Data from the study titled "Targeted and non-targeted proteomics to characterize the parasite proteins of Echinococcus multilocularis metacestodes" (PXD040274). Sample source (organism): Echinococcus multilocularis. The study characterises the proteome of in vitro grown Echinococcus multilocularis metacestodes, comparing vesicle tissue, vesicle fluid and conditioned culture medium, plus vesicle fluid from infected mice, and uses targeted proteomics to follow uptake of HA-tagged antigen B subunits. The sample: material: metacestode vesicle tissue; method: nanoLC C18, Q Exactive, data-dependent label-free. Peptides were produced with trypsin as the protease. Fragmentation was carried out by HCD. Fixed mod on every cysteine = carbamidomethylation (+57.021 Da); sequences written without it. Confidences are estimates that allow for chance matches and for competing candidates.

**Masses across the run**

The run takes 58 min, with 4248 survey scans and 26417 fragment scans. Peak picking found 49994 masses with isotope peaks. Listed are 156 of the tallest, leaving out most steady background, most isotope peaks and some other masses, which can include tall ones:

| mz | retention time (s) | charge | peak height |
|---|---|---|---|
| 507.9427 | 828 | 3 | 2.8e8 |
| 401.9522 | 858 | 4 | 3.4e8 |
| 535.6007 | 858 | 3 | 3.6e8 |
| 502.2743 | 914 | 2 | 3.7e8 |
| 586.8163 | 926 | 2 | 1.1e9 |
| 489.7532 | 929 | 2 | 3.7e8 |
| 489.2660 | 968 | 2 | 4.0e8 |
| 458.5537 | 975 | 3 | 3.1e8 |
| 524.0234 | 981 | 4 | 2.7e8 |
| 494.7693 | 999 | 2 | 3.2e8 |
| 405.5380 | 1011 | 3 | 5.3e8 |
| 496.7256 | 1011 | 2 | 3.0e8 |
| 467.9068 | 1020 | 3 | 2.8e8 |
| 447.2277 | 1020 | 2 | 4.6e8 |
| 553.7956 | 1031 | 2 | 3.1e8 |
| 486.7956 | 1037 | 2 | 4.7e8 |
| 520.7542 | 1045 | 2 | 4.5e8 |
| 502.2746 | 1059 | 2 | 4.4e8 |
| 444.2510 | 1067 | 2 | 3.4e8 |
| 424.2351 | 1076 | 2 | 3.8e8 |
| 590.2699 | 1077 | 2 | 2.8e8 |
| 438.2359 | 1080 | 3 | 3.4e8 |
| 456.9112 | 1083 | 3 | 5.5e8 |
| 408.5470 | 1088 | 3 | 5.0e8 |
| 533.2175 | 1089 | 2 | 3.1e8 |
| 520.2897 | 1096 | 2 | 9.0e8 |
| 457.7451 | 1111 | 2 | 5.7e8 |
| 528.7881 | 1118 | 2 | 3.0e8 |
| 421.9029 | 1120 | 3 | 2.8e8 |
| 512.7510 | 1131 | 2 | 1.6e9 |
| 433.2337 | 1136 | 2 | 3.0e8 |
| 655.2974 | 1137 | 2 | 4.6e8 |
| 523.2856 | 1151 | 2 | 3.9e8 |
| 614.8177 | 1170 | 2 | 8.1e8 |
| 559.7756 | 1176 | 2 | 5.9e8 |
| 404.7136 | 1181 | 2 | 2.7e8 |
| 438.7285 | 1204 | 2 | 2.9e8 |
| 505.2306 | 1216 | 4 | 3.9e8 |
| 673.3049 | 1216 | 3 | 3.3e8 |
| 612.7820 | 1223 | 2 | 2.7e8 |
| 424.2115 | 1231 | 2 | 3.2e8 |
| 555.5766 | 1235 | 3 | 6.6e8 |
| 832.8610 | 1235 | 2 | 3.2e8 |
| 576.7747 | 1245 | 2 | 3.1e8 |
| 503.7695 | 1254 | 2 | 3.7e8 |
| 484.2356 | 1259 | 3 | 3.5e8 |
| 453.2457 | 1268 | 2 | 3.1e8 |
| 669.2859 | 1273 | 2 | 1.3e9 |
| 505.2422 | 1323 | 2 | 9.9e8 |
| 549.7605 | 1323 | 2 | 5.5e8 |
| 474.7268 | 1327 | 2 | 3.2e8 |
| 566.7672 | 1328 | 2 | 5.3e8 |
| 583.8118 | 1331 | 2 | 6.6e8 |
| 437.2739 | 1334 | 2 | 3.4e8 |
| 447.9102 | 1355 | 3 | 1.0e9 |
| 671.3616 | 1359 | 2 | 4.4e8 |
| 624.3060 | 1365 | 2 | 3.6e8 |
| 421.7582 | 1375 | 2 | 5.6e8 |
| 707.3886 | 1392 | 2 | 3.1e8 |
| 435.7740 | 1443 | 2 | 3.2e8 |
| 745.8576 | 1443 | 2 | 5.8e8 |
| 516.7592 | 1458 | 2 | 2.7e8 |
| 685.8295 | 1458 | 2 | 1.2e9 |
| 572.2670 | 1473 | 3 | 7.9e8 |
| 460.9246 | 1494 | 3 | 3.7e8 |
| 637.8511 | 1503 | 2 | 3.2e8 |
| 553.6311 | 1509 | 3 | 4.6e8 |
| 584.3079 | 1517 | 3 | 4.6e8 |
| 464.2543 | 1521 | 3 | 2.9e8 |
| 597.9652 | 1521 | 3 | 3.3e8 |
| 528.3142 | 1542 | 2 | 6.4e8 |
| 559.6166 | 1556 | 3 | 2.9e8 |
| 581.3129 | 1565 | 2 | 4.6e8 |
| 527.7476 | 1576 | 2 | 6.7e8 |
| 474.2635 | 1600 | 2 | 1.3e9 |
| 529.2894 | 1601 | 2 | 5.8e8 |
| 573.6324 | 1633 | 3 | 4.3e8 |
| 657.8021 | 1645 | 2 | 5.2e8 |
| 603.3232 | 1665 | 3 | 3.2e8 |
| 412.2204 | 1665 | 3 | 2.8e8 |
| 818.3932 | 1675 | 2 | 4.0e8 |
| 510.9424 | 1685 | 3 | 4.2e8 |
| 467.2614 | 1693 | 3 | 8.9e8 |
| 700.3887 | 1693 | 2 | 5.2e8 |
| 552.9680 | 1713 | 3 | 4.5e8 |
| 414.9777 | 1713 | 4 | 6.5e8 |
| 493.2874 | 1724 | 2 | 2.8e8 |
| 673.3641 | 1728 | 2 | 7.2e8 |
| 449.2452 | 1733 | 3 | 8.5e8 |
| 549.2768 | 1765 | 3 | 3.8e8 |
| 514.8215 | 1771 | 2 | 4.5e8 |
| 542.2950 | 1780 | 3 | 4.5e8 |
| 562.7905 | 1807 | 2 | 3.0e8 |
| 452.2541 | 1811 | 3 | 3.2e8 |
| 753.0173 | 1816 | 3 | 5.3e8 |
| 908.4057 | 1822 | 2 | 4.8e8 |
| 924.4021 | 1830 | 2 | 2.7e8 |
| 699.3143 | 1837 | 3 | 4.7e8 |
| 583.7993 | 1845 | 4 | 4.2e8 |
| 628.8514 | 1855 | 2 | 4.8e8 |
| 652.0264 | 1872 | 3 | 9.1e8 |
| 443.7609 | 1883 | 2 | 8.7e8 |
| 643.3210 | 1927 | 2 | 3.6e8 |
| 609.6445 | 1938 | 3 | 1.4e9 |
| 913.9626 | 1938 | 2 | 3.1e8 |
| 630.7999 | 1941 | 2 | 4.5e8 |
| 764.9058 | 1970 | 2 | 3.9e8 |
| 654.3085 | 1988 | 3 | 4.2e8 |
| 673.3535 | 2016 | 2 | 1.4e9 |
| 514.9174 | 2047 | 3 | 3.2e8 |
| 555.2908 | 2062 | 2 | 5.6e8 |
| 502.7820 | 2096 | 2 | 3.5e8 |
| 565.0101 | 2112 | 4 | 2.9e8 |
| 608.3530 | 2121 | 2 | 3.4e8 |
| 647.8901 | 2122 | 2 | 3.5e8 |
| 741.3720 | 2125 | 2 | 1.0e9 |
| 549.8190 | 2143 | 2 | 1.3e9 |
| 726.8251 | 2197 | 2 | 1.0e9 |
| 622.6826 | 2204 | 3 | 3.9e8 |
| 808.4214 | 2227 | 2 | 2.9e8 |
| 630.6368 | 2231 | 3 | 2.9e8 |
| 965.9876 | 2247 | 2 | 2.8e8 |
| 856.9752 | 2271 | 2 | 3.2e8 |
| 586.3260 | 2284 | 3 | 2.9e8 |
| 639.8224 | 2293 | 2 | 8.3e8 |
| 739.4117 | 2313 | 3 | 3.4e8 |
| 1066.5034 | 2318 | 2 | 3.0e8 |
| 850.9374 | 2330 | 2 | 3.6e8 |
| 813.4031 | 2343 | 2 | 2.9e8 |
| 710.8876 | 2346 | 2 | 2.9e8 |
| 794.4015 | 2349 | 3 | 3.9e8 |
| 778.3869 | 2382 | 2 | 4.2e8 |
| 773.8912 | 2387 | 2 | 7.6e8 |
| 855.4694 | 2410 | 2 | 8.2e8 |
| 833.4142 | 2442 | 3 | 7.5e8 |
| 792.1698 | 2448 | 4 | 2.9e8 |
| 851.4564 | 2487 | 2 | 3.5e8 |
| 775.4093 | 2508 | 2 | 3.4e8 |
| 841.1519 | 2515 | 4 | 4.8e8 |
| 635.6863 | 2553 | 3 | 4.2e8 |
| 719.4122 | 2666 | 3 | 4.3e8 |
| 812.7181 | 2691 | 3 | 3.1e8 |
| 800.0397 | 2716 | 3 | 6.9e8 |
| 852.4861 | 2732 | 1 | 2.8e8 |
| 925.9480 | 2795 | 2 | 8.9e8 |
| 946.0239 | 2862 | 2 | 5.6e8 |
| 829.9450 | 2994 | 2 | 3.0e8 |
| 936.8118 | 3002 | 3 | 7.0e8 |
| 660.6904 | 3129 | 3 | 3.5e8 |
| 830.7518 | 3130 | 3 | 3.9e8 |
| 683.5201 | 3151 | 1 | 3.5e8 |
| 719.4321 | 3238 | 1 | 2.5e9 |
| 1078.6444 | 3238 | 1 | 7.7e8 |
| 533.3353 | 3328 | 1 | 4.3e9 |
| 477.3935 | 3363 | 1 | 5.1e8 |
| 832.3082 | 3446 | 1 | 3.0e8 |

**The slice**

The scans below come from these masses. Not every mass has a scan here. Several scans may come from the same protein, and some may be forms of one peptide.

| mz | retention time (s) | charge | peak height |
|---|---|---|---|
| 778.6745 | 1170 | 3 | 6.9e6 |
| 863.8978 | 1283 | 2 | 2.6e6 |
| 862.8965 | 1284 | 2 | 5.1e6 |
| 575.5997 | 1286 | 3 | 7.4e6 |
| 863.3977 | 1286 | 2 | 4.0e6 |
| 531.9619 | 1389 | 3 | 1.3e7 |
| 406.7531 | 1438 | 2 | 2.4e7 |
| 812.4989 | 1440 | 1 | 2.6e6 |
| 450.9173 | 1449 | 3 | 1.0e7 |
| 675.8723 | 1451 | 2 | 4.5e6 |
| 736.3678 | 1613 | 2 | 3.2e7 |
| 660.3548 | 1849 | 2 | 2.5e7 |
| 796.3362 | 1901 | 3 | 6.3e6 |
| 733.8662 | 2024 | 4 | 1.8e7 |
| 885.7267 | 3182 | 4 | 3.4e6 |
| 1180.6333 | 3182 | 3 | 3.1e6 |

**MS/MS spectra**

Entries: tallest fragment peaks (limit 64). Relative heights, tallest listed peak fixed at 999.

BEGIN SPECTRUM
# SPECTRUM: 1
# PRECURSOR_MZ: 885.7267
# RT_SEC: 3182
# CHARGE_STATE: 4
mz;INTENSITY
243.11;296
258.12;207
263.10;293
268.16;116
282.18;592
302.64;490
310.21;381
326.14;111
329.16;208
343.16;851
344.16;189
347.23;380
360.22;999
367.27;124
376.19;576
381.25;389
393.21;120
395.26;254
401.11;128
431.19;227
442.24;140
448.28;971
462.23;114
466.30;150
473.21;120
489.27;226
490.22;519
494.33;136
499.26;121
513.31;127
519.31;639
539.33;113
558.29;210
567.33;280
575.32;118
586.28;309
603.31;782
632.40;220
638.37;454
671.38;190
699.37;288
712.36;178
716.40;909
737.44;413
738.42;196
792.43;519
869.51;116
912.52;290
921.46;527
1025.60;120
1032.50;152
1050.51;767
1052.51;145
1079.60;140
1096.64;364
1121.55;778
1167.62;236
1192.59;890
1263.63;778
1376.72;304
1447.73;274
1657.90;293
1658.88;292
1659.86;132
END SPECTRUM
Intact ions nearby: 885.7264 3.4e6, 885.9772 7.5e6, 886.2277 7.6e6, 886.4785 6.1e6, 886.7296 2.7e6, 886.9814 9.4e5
Rank 1: NLDFLLPVIAWAVSTNQPLAIAAAEECLATLSK
Assignment confidence: 99%
Source protein: Armadillo type fold (EmuJ_000222600, A0A087W110)
Identified fragments: y4 at 448.28, b6 at 716.40, y11 at 1192.59, b3 at 343.16, b5 at 603.31, y10 at 1121.55, y12 at 1263.63, y9 at 1050.51, y5 at 519.31, int(PLA) at 282.18, int(LDF) at 376.19, y8 at 921.46, b4 at 490.22, y7 at 792.43, int(PVIAWA) at 638.37, int(PVIA) at 381.25, int(LPV) at 310.21, y3 at 347.23, b10 at 1096.64, b5-NH3 at 586.28, y13 at 1376.72, int(NQ) at 243.11, int(DF) at 263.10, y16 at 1657.90, b8 at 912.52, b6-NH3 at 699.37, int(PVIAW) at 567.33, y14 at 1447.73, int(PLAI) at 395.26, int(STNQ) at 431.19, int(LDFL) at 489.27, y6 at 632.40, int(AWA) at 329.16, int(AW) at 258.12, y9-H2O at 1032.50, int(PLAIA) at 466.30, int(IAWA) at 442.24, b4-NH3 at 473.21, b9 at 1025.60, a5 at 575.32, a4 at 462.23, b3-NH3 at 326.14

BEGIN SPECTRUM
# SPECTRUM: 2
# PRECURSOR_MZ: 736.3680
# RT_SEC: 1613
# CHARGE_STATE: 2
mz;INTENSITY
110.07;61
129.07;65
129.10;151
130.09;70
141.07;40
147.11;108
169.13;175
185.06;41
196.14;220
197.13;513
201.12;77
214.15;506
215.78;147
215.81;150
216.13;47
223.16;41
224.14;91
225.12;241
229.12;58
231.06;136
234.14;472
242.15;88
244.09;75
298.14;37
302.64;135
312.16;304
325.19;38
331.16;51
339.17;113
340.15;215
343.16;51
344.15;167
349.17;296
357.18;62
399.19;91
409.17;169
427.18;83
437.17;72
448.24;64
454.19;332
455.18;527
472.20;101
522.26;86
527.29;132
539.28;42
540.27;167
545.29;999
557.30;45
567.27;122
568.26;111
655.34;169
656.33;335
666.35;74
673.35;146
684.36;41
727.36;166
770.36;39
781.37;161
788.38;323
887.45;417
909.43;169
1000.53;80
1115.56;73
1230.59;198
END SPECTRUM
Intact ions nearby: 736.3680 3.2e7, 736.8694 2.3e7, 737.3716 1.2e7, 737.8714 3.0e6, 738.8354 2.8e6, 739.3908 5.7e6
Rank 1: QLDDIVDQPVDSK
Assignment confidence: 99%
Source protein: Armadillo type fold (EmuJ_000222600, A0A087W110)
Identified fragments: y5 at 545.29, b4-NH3 at 455.18, int(PV) at 197.13, a2 at 214.15, y2 at 234.14, y8 at 887.45, y6-NH3 at 656.33, b4-H2O at 454.19, y7 at 788.38, int(PVD) at 312.16, y3 at 349.17, b2-NH3 at 225.12, b3-NH3 at 340.15, y11 at 1230.59, int(PV-CO) at 169.13, y6-H2O at 655.34, b8-H2O at 909.43, int(LDD) at 344.15, parent-H2O^2 at 727.36, b7-H2O at 781.37, y1-H2O at 129.10, y6 at 673.35, int(DD) at 231.06, y5-H2O at 527.29, b3-H2O at 339.17, b5-NH3 at 568.26, y1 at 147.11, b4 at 472.20, b2-H2O at 224.14, int(PVDS) at 399.19, b2 at 242.15, y9 at 1000.53, int(LD-CO) at 201.12, int(DQ) at 244.09, b6-H2O at 666.35, y10 at 1115.56, y1-NH3 at 130.09, y4 at 448.24, b3 at 357.18, int(LD) at 229.12, y3-H2O at 331.16, int(VDQ) at 343.16, y2-H2O at 216.13, b6 at 684.36, y7-H2O at 770.36, int(QPV) at 325.19

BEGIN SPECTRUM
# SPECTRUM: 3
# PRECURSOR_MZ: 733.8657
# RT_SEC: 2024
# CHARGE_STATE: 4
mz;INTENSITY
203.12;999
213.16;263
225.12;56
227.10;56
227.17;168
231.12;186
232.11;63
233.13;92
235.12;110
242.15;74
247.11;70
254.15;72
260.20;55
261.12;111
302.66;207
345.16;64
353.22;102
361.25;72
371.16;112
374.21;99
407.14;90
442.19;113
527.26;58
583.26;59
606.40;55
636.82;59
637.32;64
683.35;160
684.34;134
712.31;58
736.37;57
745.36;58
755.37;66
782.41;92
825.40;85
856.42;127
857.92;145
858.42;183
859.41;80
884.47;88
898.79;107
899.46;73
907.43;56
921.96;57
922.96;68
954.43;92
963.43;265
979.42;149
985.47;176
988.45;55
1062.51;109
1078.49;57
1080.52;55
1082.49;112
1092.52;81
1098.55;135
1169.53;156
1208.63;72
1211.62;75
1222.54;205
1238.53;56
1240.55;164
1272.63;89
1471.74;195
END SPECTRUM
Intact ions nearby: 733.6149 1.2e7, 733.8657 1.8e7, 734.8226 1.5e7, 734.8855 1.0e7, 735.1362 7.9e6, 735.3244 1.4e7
Rank 1: MVNAASLTHYPHHPYLLETACYTIK at M+2
Assignment confidence: 99%
Source protein: Armadillo type fold (EmuJ_000222600, A0A087W110)
Identified fragments: a2 at 203.12, y12 at 1471.74, b2 at 231.12, y8 at 985.47, y9 at 1098.55, y5 at 684.34, y7 at 856.42, int(PYL) at 374.21, y10 at 1211.62, y3 at 361.25, y6 at 755.37, b3 at 345.16, y15^2 at 921.96, y12^2 at 736.37, b9-H2O at 907.43, y2 at 260.20, y9-H2O at 1080.52

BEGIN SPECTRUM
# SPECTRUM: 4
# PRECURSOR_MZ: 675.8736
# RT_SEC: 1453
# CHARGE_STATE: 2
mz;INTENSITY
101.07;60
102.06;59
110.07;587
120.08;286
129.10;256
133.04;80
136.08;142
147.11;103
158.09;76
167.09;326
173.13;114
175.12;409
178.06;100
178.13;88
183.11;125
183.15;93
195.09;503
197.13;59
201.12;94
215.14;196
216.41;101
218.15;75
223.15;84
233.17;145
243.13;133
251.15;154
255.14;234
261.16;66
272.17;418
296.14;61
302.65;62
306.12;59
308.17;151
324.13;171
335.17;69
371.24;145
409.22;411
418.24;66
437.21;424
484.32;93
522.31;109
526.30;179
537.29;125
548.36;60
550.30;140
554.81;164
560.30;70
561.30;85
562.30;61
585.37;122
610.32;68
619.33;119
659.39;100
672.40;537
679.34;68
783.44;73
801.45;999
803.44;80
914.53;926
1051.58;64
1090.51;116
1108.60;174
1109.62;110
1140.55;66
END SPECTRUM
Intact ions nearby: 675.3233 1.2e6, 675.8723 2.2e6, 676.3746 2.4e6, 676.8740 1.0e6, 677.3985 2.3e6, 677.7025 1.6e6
Rank 1: IEGHLESTIVPR
Assignment confidence: 99%
Source protein: Armadillo type fold (EmuJ_000222600, A0A087W110)
Identified fragments: y7 at 801.45, y8 at 914.53, immonium H at 110.07, y6 at 672.40, int(GH) at 195.09, b4 at 437.21, y2 at 272.17, a4 at 409.22, y1 at 175.12, int(GH-CO) at 167.09, y2-NH3 at 255.14, a2 at 215.14, y9^2 at 526.30, y10 at 1108.60, int(EGH) at 324.13, y10^2 at 554.81, int(HL) at 251.15, int(GHL) at 308.17, y3 at 371.24, b5 at 550.30, b2 at 243.13, y5 at 585.37, y11^2 at 619.33, a5 at 522.31, y4 at 484.32, int(HL-CO) at 223.15, y1-NH3 at 158.09, y7-H2O at 783.44, b6 at 679.34, y11-H2O^2 at 610.32, y9 at 1051.58, int(EGH-H2O) at 306.12, int(VP) at 197.13, immonium E at 102.06

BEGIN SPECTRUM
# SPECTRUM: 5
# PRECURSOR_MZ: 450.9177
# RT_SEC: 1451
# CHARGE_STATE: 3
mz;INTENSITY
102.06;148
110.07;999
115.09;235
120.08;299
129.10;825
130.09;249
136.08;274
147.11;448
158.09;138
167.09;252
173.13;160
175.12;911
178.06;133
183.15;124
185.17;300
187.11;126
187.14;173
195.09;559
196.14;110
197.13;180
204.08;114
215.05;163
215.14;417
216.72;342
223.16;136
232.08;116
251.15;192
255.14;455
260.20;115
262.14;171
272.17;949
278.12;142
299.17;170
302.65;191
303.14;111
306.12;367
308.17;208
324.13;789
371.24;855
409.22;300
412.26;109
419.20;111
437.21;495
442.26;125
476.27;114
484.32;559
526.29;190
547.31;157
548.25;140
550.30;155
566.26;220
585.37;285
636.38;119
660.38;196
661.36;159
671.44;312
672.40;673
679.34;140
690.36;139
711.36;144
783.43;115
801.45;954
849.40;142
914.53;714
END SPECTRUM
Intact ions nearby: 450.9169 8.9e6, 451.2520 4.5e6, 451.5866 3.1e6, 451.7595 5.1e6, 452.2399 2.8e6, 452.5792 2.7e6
The same neutral mass as scan 4, at another charge and at about the same time. The peaks in common include that scan's y2, y3, y4, y5, y6, y7, y8 and y9^2.
Rank 1: IEGHLESTIVPR
Assignment confidence: 99%
Source protein: Armadillo type fold (EmuJ_000222600, A0A087W110)
Identified fragments: immonium H at 110.07, y7 at 801.45, y2 at 272.17, y1 at 175.12, y3 at 371.24, int(EGH) at 324.13, y8 at 914.53, y6 at 672.40, int(GH) at 195.09, y4 at 484.32, b4 at 437.21, y2-NH3 at 255.14, a2 at 215.14, int(EGH-H2O) at 306.12, a4 at 409.22, y5 at 585.37, int(GH-CO) at 167.09, int(GHL) at 308.17, int(HL) at 251.15, y9^2 at 526.29, int(VP) at 197.13, b5 at 550.30, immonium E at 102.06, b8-H2O at 849.40, b6 at 679.34, y1-NH3 at 158.09, int(HL-CO) at 223.16, y7-H2O at 783.43, b4-H2O at 419.20

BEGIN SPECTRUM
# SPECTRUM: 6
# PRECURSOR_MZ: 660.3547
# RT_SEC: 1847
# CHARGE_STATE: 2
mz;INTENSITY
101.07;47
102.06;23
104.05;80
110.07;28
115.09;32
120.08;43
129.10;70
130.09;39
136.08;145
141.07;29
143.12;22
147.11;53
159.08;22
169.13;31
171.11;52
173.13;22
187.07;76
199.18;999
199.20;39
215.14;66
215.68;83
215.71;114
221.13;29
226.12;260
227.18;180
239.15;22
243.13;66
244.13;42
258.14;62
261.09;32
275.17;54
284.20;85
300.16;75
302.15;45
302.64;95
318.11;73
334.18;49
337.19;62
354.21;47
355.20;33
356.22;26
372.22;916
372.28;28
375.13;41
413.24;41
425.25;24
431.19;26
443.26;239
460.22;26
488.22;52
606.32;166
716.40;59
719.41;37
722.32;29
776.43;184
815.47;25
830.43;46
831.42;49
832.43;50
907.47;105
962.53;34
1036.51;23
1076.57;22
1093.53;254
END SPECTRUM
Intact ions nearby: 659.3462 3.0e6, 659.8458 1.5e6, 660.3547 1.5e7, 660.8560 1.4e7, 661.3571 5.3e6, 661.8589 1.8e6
Rank 1: LIGEMGIYAPQK
Assignment confidence: 99%
Source protein: Armadillo type fold (EmuJ_000222600, A0A087W110)
Identified fragments: a2 at 199.18, y3 at 372.22, int(PQ) at 226.12, y10 at 1093.53, y4 at 443.26, y7 at 776.43, b2 at 227.18, y5 at 606.32, immonium Y at 136.08, y8 at 907.47, b3 at 284.20, immonium M at 104.05, int(GE) at 187.07, int(IGE) at 300.16, int(GEM) at 318.11, y1-H2O at 129.10, y2-NH3 at 258.14, y2 at 275.17, y1 at 147.11, int(IG) at 171.11, int(GIY) at 334.18, immonium Q at 101.07, y3-H2O at 354.21, int(MGI) at 302.15, int(GEMG) at 375.13, b4 at 413.24, y1-NH3 at 130.09, y6 at 719.41, y3-NH3 at 355.20, int(EM) at 261.09, int(YAPQ) at 460.22, int(IGEM) at 431.19, y4-H2O at 425.25, y9 at 1036.51, immonium E at 102.06, int(GE-CO) at 159.08, int(IG-CO) at 143.12

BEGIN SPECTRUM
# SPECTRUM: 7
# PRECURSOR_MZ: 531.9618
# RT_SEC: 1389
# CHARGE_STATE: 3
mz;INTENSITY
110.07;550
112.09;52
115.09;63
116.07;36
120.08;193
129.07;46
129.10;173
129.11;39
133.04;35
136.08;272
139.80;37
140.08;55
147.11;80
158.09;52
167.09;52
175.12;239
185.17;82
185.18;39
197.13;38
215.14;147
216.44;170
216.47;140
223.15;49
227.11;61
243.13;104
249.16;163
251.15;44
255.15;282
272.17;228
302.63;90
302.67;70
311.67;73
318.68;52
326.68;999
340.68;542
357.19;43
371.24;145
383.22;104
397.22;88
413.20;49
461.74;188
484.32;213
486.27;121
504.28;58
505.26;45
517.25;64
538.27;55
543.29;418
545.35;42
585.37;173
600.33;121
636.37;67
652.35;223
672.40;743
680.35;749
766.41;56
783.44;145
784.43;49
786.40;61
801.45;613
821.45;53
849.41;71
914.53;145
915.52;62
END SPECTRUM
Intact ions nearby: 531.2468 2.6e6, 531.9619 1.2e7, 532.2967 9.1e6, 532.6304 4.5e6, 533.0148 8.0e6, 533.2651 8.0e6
Relative to scan 4, this peptide measures about 243.13 Da heavier. The peaks in common include that scan's y1, y2, y3, y4, y5, y6, y7 and y8. Moved by the same mass: that scan's b2 to 486.27 (b4 here), b4 to 680.35 (b6 here).
Rank 1: SRIEGHLESTIVPR
Assignment confidence: 99%
Source protein: Armadillo type fold (EmuJ_000222600, A0A087W110)
Identified fragments: b6 at 680.35, y6 at 672.40, y7 at 801.45, immonium H at 110.07, b6^2 at 340.68, b5 at 543.29, y2-NH3 at 255.15, y1 at 175.12, y2 at 272.17, a6 at 652.35, y4 at 484.32, b8^2 at 461.74, y5 at 585.37, int(TI) at 215.14, y8 at 914.53, y3 at 371.24, y7-H2O at 783.44, b4 at 486.27, int(IE) at 243.13, b7^2 at 397.22, b2-NH3 at 227.11, y1-NH3 at 158.09, immonium R-NH3 at 112.09, int(HL-CO) at 223.15, y7-NH3 at 784.43, b9^2 at 505.26, int(HL) at 251.15, immonium R at 129.11, int(VP) at 197.13

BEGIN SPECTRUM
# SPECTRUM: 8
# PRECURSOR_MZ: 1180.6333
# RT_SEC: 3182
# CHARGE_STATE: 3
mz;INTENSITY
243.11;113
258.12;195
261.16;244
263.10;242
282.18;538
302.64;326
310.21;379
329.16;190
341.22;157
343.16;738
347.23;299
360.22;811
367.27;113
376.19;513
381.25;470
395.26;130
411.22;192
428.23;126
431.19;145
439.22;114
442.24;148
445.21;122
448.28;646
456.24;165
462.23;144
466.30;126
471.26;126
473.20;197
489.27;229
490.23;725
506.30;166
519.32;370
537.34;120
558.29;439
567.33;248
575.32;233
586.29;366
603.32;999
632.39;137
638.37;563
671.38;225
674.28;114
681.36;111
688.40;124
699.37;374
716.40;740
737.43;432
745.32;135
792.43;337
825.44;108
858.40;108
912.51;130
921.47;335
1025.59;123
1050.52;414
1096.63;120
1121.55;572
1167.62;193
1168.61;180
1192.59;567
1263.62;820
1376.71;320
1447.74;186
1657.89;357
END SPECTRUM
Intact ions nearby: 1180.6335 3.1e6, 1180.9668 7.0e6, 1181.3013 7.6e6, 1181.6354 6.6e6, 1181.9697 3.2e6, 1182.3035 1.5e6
Same neutral mass as scan 1, in a different charge state and at about the same time. The peaks in common include scan 1's y8, y9, y10, y11, y12, y13, y14 and y16.
Rank 1: NLDFLLPVIAWAVSTNQPLAIAAAEECLATLSK
Assignment confidence: 99%
Source protein: Armadillo type fold (EmuJ_000222600, A0A087W110)
Identified fragments: b5 at 603.32, y12 at 1263.62, b6 at 716.40, b3 at 343.16, b4 at 490.23, y4 at 448.28, y10 at 1121.55, y11 at 1192.59, int(PVIAWA) at 638.37, int(PLA) at 282.18, int(LDF) at 376.19, int(PVIA) at 381.25, y9 at 1050.52, int(LPV) at 310.21, b6-NH3 at 699.37, y5 at 519.32, b5-NH3 at 586.29, y16 at 1657.89, y7 at 792.43, y8 at 921.47, y13 at 1376.71, y3 at 347.23, int(PVIAW) at 567.33, int(FL) at 261.16, int(DF) at 263.10, int(LDFL) at 489.27, b4-NH3 at 473.20, int(AW) at 258.12, int(AWA) at 329.16, y14 at 1447.74, int(IAWA) at 442.24, int(STNQ) at 431.19, a4 at 462.23, y6 at 632.39, b8 at 912.51, int(PLAI) at 395.26, int(AWAV) at 428.23, int(PLAIA) at 466.30, a6 at 688.40, b9 at 1025.59, int(PLAIAA) at 537.34, b10 at 1096.63, int(NQ) at 243.11

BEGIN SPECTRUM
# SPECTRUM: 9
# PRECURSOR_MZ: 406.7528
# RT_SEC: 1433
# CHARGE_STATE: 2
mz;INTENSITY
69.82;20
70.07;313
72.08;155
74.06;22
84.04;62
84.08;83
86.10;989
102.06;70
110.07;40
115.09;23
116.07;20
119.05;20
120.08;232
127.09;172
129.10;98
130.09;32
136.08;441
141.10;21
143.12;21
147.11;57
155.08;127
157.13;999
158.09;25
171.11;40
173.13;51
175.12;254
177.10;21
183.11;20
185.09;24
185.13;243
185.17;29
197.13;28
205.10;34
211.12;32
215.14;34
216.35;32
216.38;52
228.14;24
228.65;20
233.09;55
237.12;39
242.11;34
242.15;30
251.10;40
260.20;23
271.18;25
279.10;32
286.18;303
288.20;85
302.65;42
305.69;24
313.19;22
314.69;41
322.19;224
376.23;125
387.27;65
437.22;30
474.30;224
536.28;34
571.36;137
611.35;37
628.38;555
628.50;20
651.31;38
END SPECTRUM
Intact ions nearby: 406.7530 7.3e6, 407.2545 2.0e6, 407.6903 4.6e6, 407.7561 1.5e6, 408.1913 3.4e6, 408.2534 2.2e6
Rank 1: ALGPSVLR
Assignment confidence: 99%
Source protein: Armadillo type fold (EmuJ_000222600, A0A087W110)
Identified fragments: a2 at 157.13, immonium L/I at 86.10, y6 at 628.38, immonium P at 70.07, y5^2 at 286.18, y1 at 175.12, b2 at 185.13, y4 at 474.30, int(GP-CO) at 127.09, immonium V at 72.08, y5 at 571.36, int(GP) at 155.08, y2 at 288.20, y3 at 387.27, y6^2 at 314.69, int(LG) at 171.11, y6-NH3 at 611.35, int(GPS) at 242.11, b3 at 242.15, y2-NH3 at 271.18, y1-NH3 at 158.09, y6-H2O^2 at 305.69, int(PS) at 185.09, int(LG-CO) at 143.12, y4-H2O^2 at 228.65

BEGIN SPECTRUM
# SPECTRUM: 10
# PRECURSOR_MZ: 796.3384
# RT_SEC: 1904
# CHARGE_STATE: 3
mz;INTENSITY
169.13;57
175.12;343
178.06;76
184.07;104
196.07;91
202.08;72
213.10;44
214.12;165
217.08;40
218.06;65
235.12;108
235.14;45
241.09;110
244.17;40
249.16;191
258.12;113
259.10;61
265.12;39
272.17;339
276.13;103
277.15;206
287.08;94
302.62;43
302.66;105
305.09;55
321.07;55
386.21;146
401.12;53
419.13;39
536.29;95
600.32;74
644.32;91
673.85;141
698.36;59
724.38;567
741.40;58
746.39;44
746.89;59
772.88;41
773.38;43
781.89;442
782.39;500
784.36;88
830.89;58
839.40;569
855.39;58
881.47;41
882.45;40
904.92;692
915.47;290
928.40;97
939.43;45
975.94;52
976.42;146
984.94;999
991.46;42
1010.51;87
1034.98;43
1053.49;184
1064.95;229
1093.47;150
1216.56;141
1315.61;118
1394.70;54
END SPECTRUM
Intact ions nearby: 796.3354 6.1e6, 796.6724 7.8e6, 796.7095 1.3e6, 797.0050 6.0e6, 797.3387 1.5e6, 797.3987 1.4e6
Rank 1: GGSGCCMDDTFQRPSQLWER
Assignment confidence: 99%
Source protein: Armadillo type fold (EmuJ_000222600, A0A087W110)
Identified fragments: y15^2 at 984.94, y14^2 at 904.92, y13^2 at 839.40, y11^2 at 724.38, y12^2+i at 782.39, y12^2 at 781.89, y1 at 175.12, y7 at 915.47, y16^2 at 1064.95, y17^2 at 1093.47, y15-NH3^2 at 976.42, y10^2 at 673.85, b4-H2O at 241.09, b3-H2O at 184.07, y8^2 at 536.29, int(SGC-H2O) at 287.08, y9^2 at 600.32, b3 at 202.08, int(GC) at 218.06, b4 at 259.10, y13-NH3^2 at 830.89, int(CC) at 321.07, int(SGC) at 305.09, b5-H2O at 401.12, y15-H2O^2 at 975.94, y12-NH3^2 at 773.38, y12-H2O^2 at 772.88, int(DT) at 217.08, b5 at 419.13

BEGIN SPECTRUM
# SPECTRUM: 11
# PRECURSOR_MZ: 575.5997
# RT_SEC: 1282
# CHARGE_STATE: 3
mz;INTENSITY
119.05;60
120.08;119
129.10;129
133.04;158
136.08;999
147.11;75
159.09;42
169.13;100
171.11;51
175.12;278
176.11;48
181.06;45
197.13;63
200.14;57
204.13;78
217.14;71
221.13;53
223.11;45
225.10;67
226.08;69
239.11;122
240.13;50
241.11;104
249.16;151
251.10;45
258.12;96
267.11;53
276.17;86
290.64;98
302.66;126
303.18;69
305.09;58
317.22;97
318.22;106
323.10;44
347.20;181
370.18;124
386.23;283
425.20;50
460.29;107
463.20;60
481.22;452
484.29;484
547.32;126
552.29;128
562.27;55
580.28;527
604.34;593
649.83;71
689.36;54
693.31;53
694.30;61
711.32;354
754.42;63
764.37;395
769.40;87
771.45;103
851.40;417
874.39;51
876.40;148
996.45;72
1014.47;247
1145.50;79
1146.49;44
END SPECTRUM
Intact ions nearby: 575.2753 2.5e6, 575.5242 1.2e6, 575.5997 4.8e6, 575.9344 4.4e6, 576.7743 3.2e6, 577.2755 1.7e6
Rank 1: HTNQVMYSCGSLATR
Assignment confidence: 99%
Source protein: Armadillo type fold (EmuJ_000222600, A0A087W110)
Identified fragments: immonium Y at 136.08, y6 at 604.34, b5 at 580.28, b4 at 481.22, y8 at 851.40, y7 at 764.37, b6 at 711.32, y1 at 175.12, y9 at 1014.47, y3 at 347.20, immonium C(cam) at 133.04, a5 at 552.29, y5 at 547.32, b2 at 239.11, y4 at 460.29, b4^2 at 241.11, b5^2 at 290.64, y2 at 276.17, y10 at 1145.50, y9-H2O at 996.45, b6-NH3 at 694.30, b4-H2O at 463.20, int(SCG) at 305.09, b5-H2O at 562.27, b6-H2O at 693.31, b7 at 874.39, int(YS-CO) at 223.11, int(YS) at 251.10

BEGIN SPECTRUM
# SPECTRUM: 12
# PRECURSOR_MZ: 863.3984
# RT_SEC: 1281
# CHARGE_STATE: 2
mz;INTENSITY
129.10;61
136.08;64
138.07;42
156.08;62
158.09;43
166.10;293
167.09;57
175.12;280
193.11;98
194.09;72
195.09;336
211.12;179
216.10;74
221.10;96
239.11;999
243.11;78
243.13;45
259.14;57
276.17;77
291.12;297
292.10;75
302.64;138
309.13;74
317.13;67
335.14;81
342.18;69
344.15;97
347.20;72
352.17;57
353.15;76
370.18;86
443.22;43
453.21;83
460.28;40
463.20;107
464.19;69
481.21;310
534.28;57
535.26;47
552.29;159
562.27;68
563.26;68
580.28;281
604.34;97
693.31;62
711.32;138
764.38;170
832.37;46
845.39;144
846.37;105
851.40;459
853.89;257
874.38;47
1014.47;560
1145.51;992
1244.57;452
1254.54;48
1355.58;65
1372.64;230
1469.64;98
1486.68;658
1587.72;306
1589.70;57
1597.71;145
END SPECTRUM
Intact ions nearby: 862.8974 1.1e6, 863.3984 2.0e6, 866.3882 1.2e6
Rank 1: HTNQVMYSCGSLATR at M+1
Assignment confidence: 99%
Source protein: Armadillo type fold (EmuJ_000222600, A0A087W110)
Identified fragments: b2 at 239.11, y10 at 1145.51, y13 at 1486.68, y9 at 1014.47, y8 at 851.40, y11 at 1244.57, b4 at 481.21, y14 at 1587.72, b5 at 580.28, y1 at 175.12, parent-H2O^2 at 853.89, y12 at 1372.64, a2 at 211.12, y7 at 764.38, a5 at 552.29, b6 at 711.32, b4-H2O at 463.20, y13-NH3 at 1469.64, int(TNQ) at 344.15, y6 at 604.34, b2-H2O at 221.10, b3-H2O at 335.14, int(NQ) at 243.11, y2 at 276.17, b3 at 353.15, int(TN) at 216.10, y3 at 347.20, b4-NH3 at 464.19, int(NQV) at 342.18, b5-H2O at 562.27, b5-NH3 at 563.26, immonium Y at 136.08, b6-H2O at 693.31, y2-NH3 at 259.14, b7 at 874.38, y1-NH3 at 158.09, y4 at 460.28

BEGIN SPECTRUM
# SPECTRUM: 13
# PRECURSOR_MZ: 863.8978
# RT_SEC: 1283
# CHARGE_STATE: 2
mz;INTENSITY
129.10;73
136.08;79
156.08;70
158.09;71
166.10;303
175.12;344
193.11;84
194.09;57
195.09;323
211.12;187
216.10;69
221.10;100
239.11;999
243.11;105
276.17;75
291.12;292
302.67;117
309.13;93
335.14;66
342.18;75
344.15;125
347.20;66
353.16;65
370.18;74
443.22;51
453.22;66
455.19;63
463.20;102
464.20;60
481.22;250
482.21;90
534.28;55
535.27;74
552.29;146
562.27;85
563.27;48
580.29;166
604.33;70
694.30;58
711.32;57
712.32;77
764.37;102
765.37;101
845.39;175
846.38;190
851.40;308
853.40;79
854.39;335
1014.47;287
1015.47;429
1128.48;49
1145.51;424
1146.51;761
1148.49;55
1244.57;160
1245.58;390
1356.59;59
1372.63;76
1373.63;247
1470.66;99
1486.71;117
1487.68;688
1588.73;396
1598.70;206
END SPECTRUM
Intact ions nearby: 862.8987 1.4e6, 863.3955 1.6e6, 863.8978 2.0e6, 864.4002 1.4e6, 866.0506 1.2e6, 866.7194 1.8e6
Rank 1: HTNQVMYSCGSLATR at M+2
Assignment confidence: 99%
Source protein: Armadillo type fold (EmuJ_000222600, A0A087W110)
Identified fragments: b2 at 239.11, y10+i at 1146.51, y9+i at 1015.47, y10 at 1145.51, y11+i at 1245.58, y1 at 175.12, parent-NH3^2 at 854.39, y8 at 851.40, y9 at 1014.47, b4 at 481.22, y12+i at 1373.63, a2 at 211.12, b5 at 580.29, y11 at 1244.57, a5 at 552.29, int(TNQ) at 344.15, int(NQ) at 243.11, b4-H2O at 463.20, y7 at 764.37, b2-H2O at 221.10, b5-H2O at 562.27, immonium Y at 136.08, b6+i at 712.32, y12 at 1372.63, int(NQV) at 342.18, y2 at 276.17, y1-NH3 at 158.09, y6 at 604.33, int(TN) at 216.10, b3-H2O at 335.14, y3 at 347.20, b3 at 353.16, b6-NH3 at 694.30, b6 at 711.32, int(TNQV) at 443.22, y10-NH3 at 1128.48, b5-NH3 at 563.27

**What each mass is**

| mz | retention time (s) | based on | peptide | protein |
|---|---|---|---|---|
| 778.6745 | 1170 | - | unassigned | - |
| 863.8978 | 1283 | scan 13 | HTNQVMYSCGSLATR at M+2 | Armadillo type fold (A0A087W110) |
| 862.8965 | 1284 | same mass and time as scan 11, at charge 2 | HTNQVMYSCGSLATR | Armadillo type fold (A0A087W110) |
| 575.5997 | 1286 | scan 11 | HTNQVMYSCGSLATR | Armadillo type fold (A0A087W110) |
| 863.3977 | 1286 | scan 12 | HTNQVMYSCGSLATR at M+1 | Armadillo type fold (A0A087W110) |
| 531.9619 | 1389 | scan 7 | SRIEGHLESTIVPR | Armadillo type fold (A0A087W110) |
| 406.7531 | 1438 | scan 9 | ALGPSVLR | Armadillo type fold (A0A087W110) |
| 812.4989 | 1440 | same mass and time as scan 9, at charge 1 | ALGPSVLR | Armadillo type fold (A0A087W110) |
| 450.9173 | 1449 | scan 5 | IEGHLESTIVPR | Armadillo type fold (A0A087W110) |
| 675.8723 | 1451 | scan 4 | IEGHLESTIVPR | Armadillo type fold (A0A087W110) |
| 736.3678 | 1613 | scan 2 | QLDDIVDQPVDSK | Armadillo type fold (A0A087W110) |
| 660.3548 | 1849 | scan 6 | LIGEMGIYAPQK | Armadillo type fold (A0A087W110) |
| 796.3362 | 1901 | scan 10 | GGSGCCMDDTFQRPSQLWER | Armadillo type fold (A0A087W110) |
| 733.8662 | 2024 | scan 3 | MVNAASLTHYPHHPYLLETACYTIK at M+2 | Armadillo type fold (A0A087W110) |
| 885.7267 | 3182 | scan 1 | NLDFLLPVIAWAVSTNQPLAIAAAEECLATLSK | Armadillo type fold (A0A087W110) |
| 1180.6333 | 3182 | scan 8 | NLDFLLPVIAWAVSTNQPLAIAAAEECLATLSK | Armadillo type fold (A0A087W110) |

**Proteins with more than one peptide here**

- Scans 1, 2, 3, 4, 5, 6, 7, 8, 9, 10, 11, 12 and 13: 9 peptides of Armadillo type fold (EmuJ_000222600, A0A087W110). These scans cover residues 473-485, 511-525, 529-548, 555-566, 575-599 and 613-667 of its 678 residues.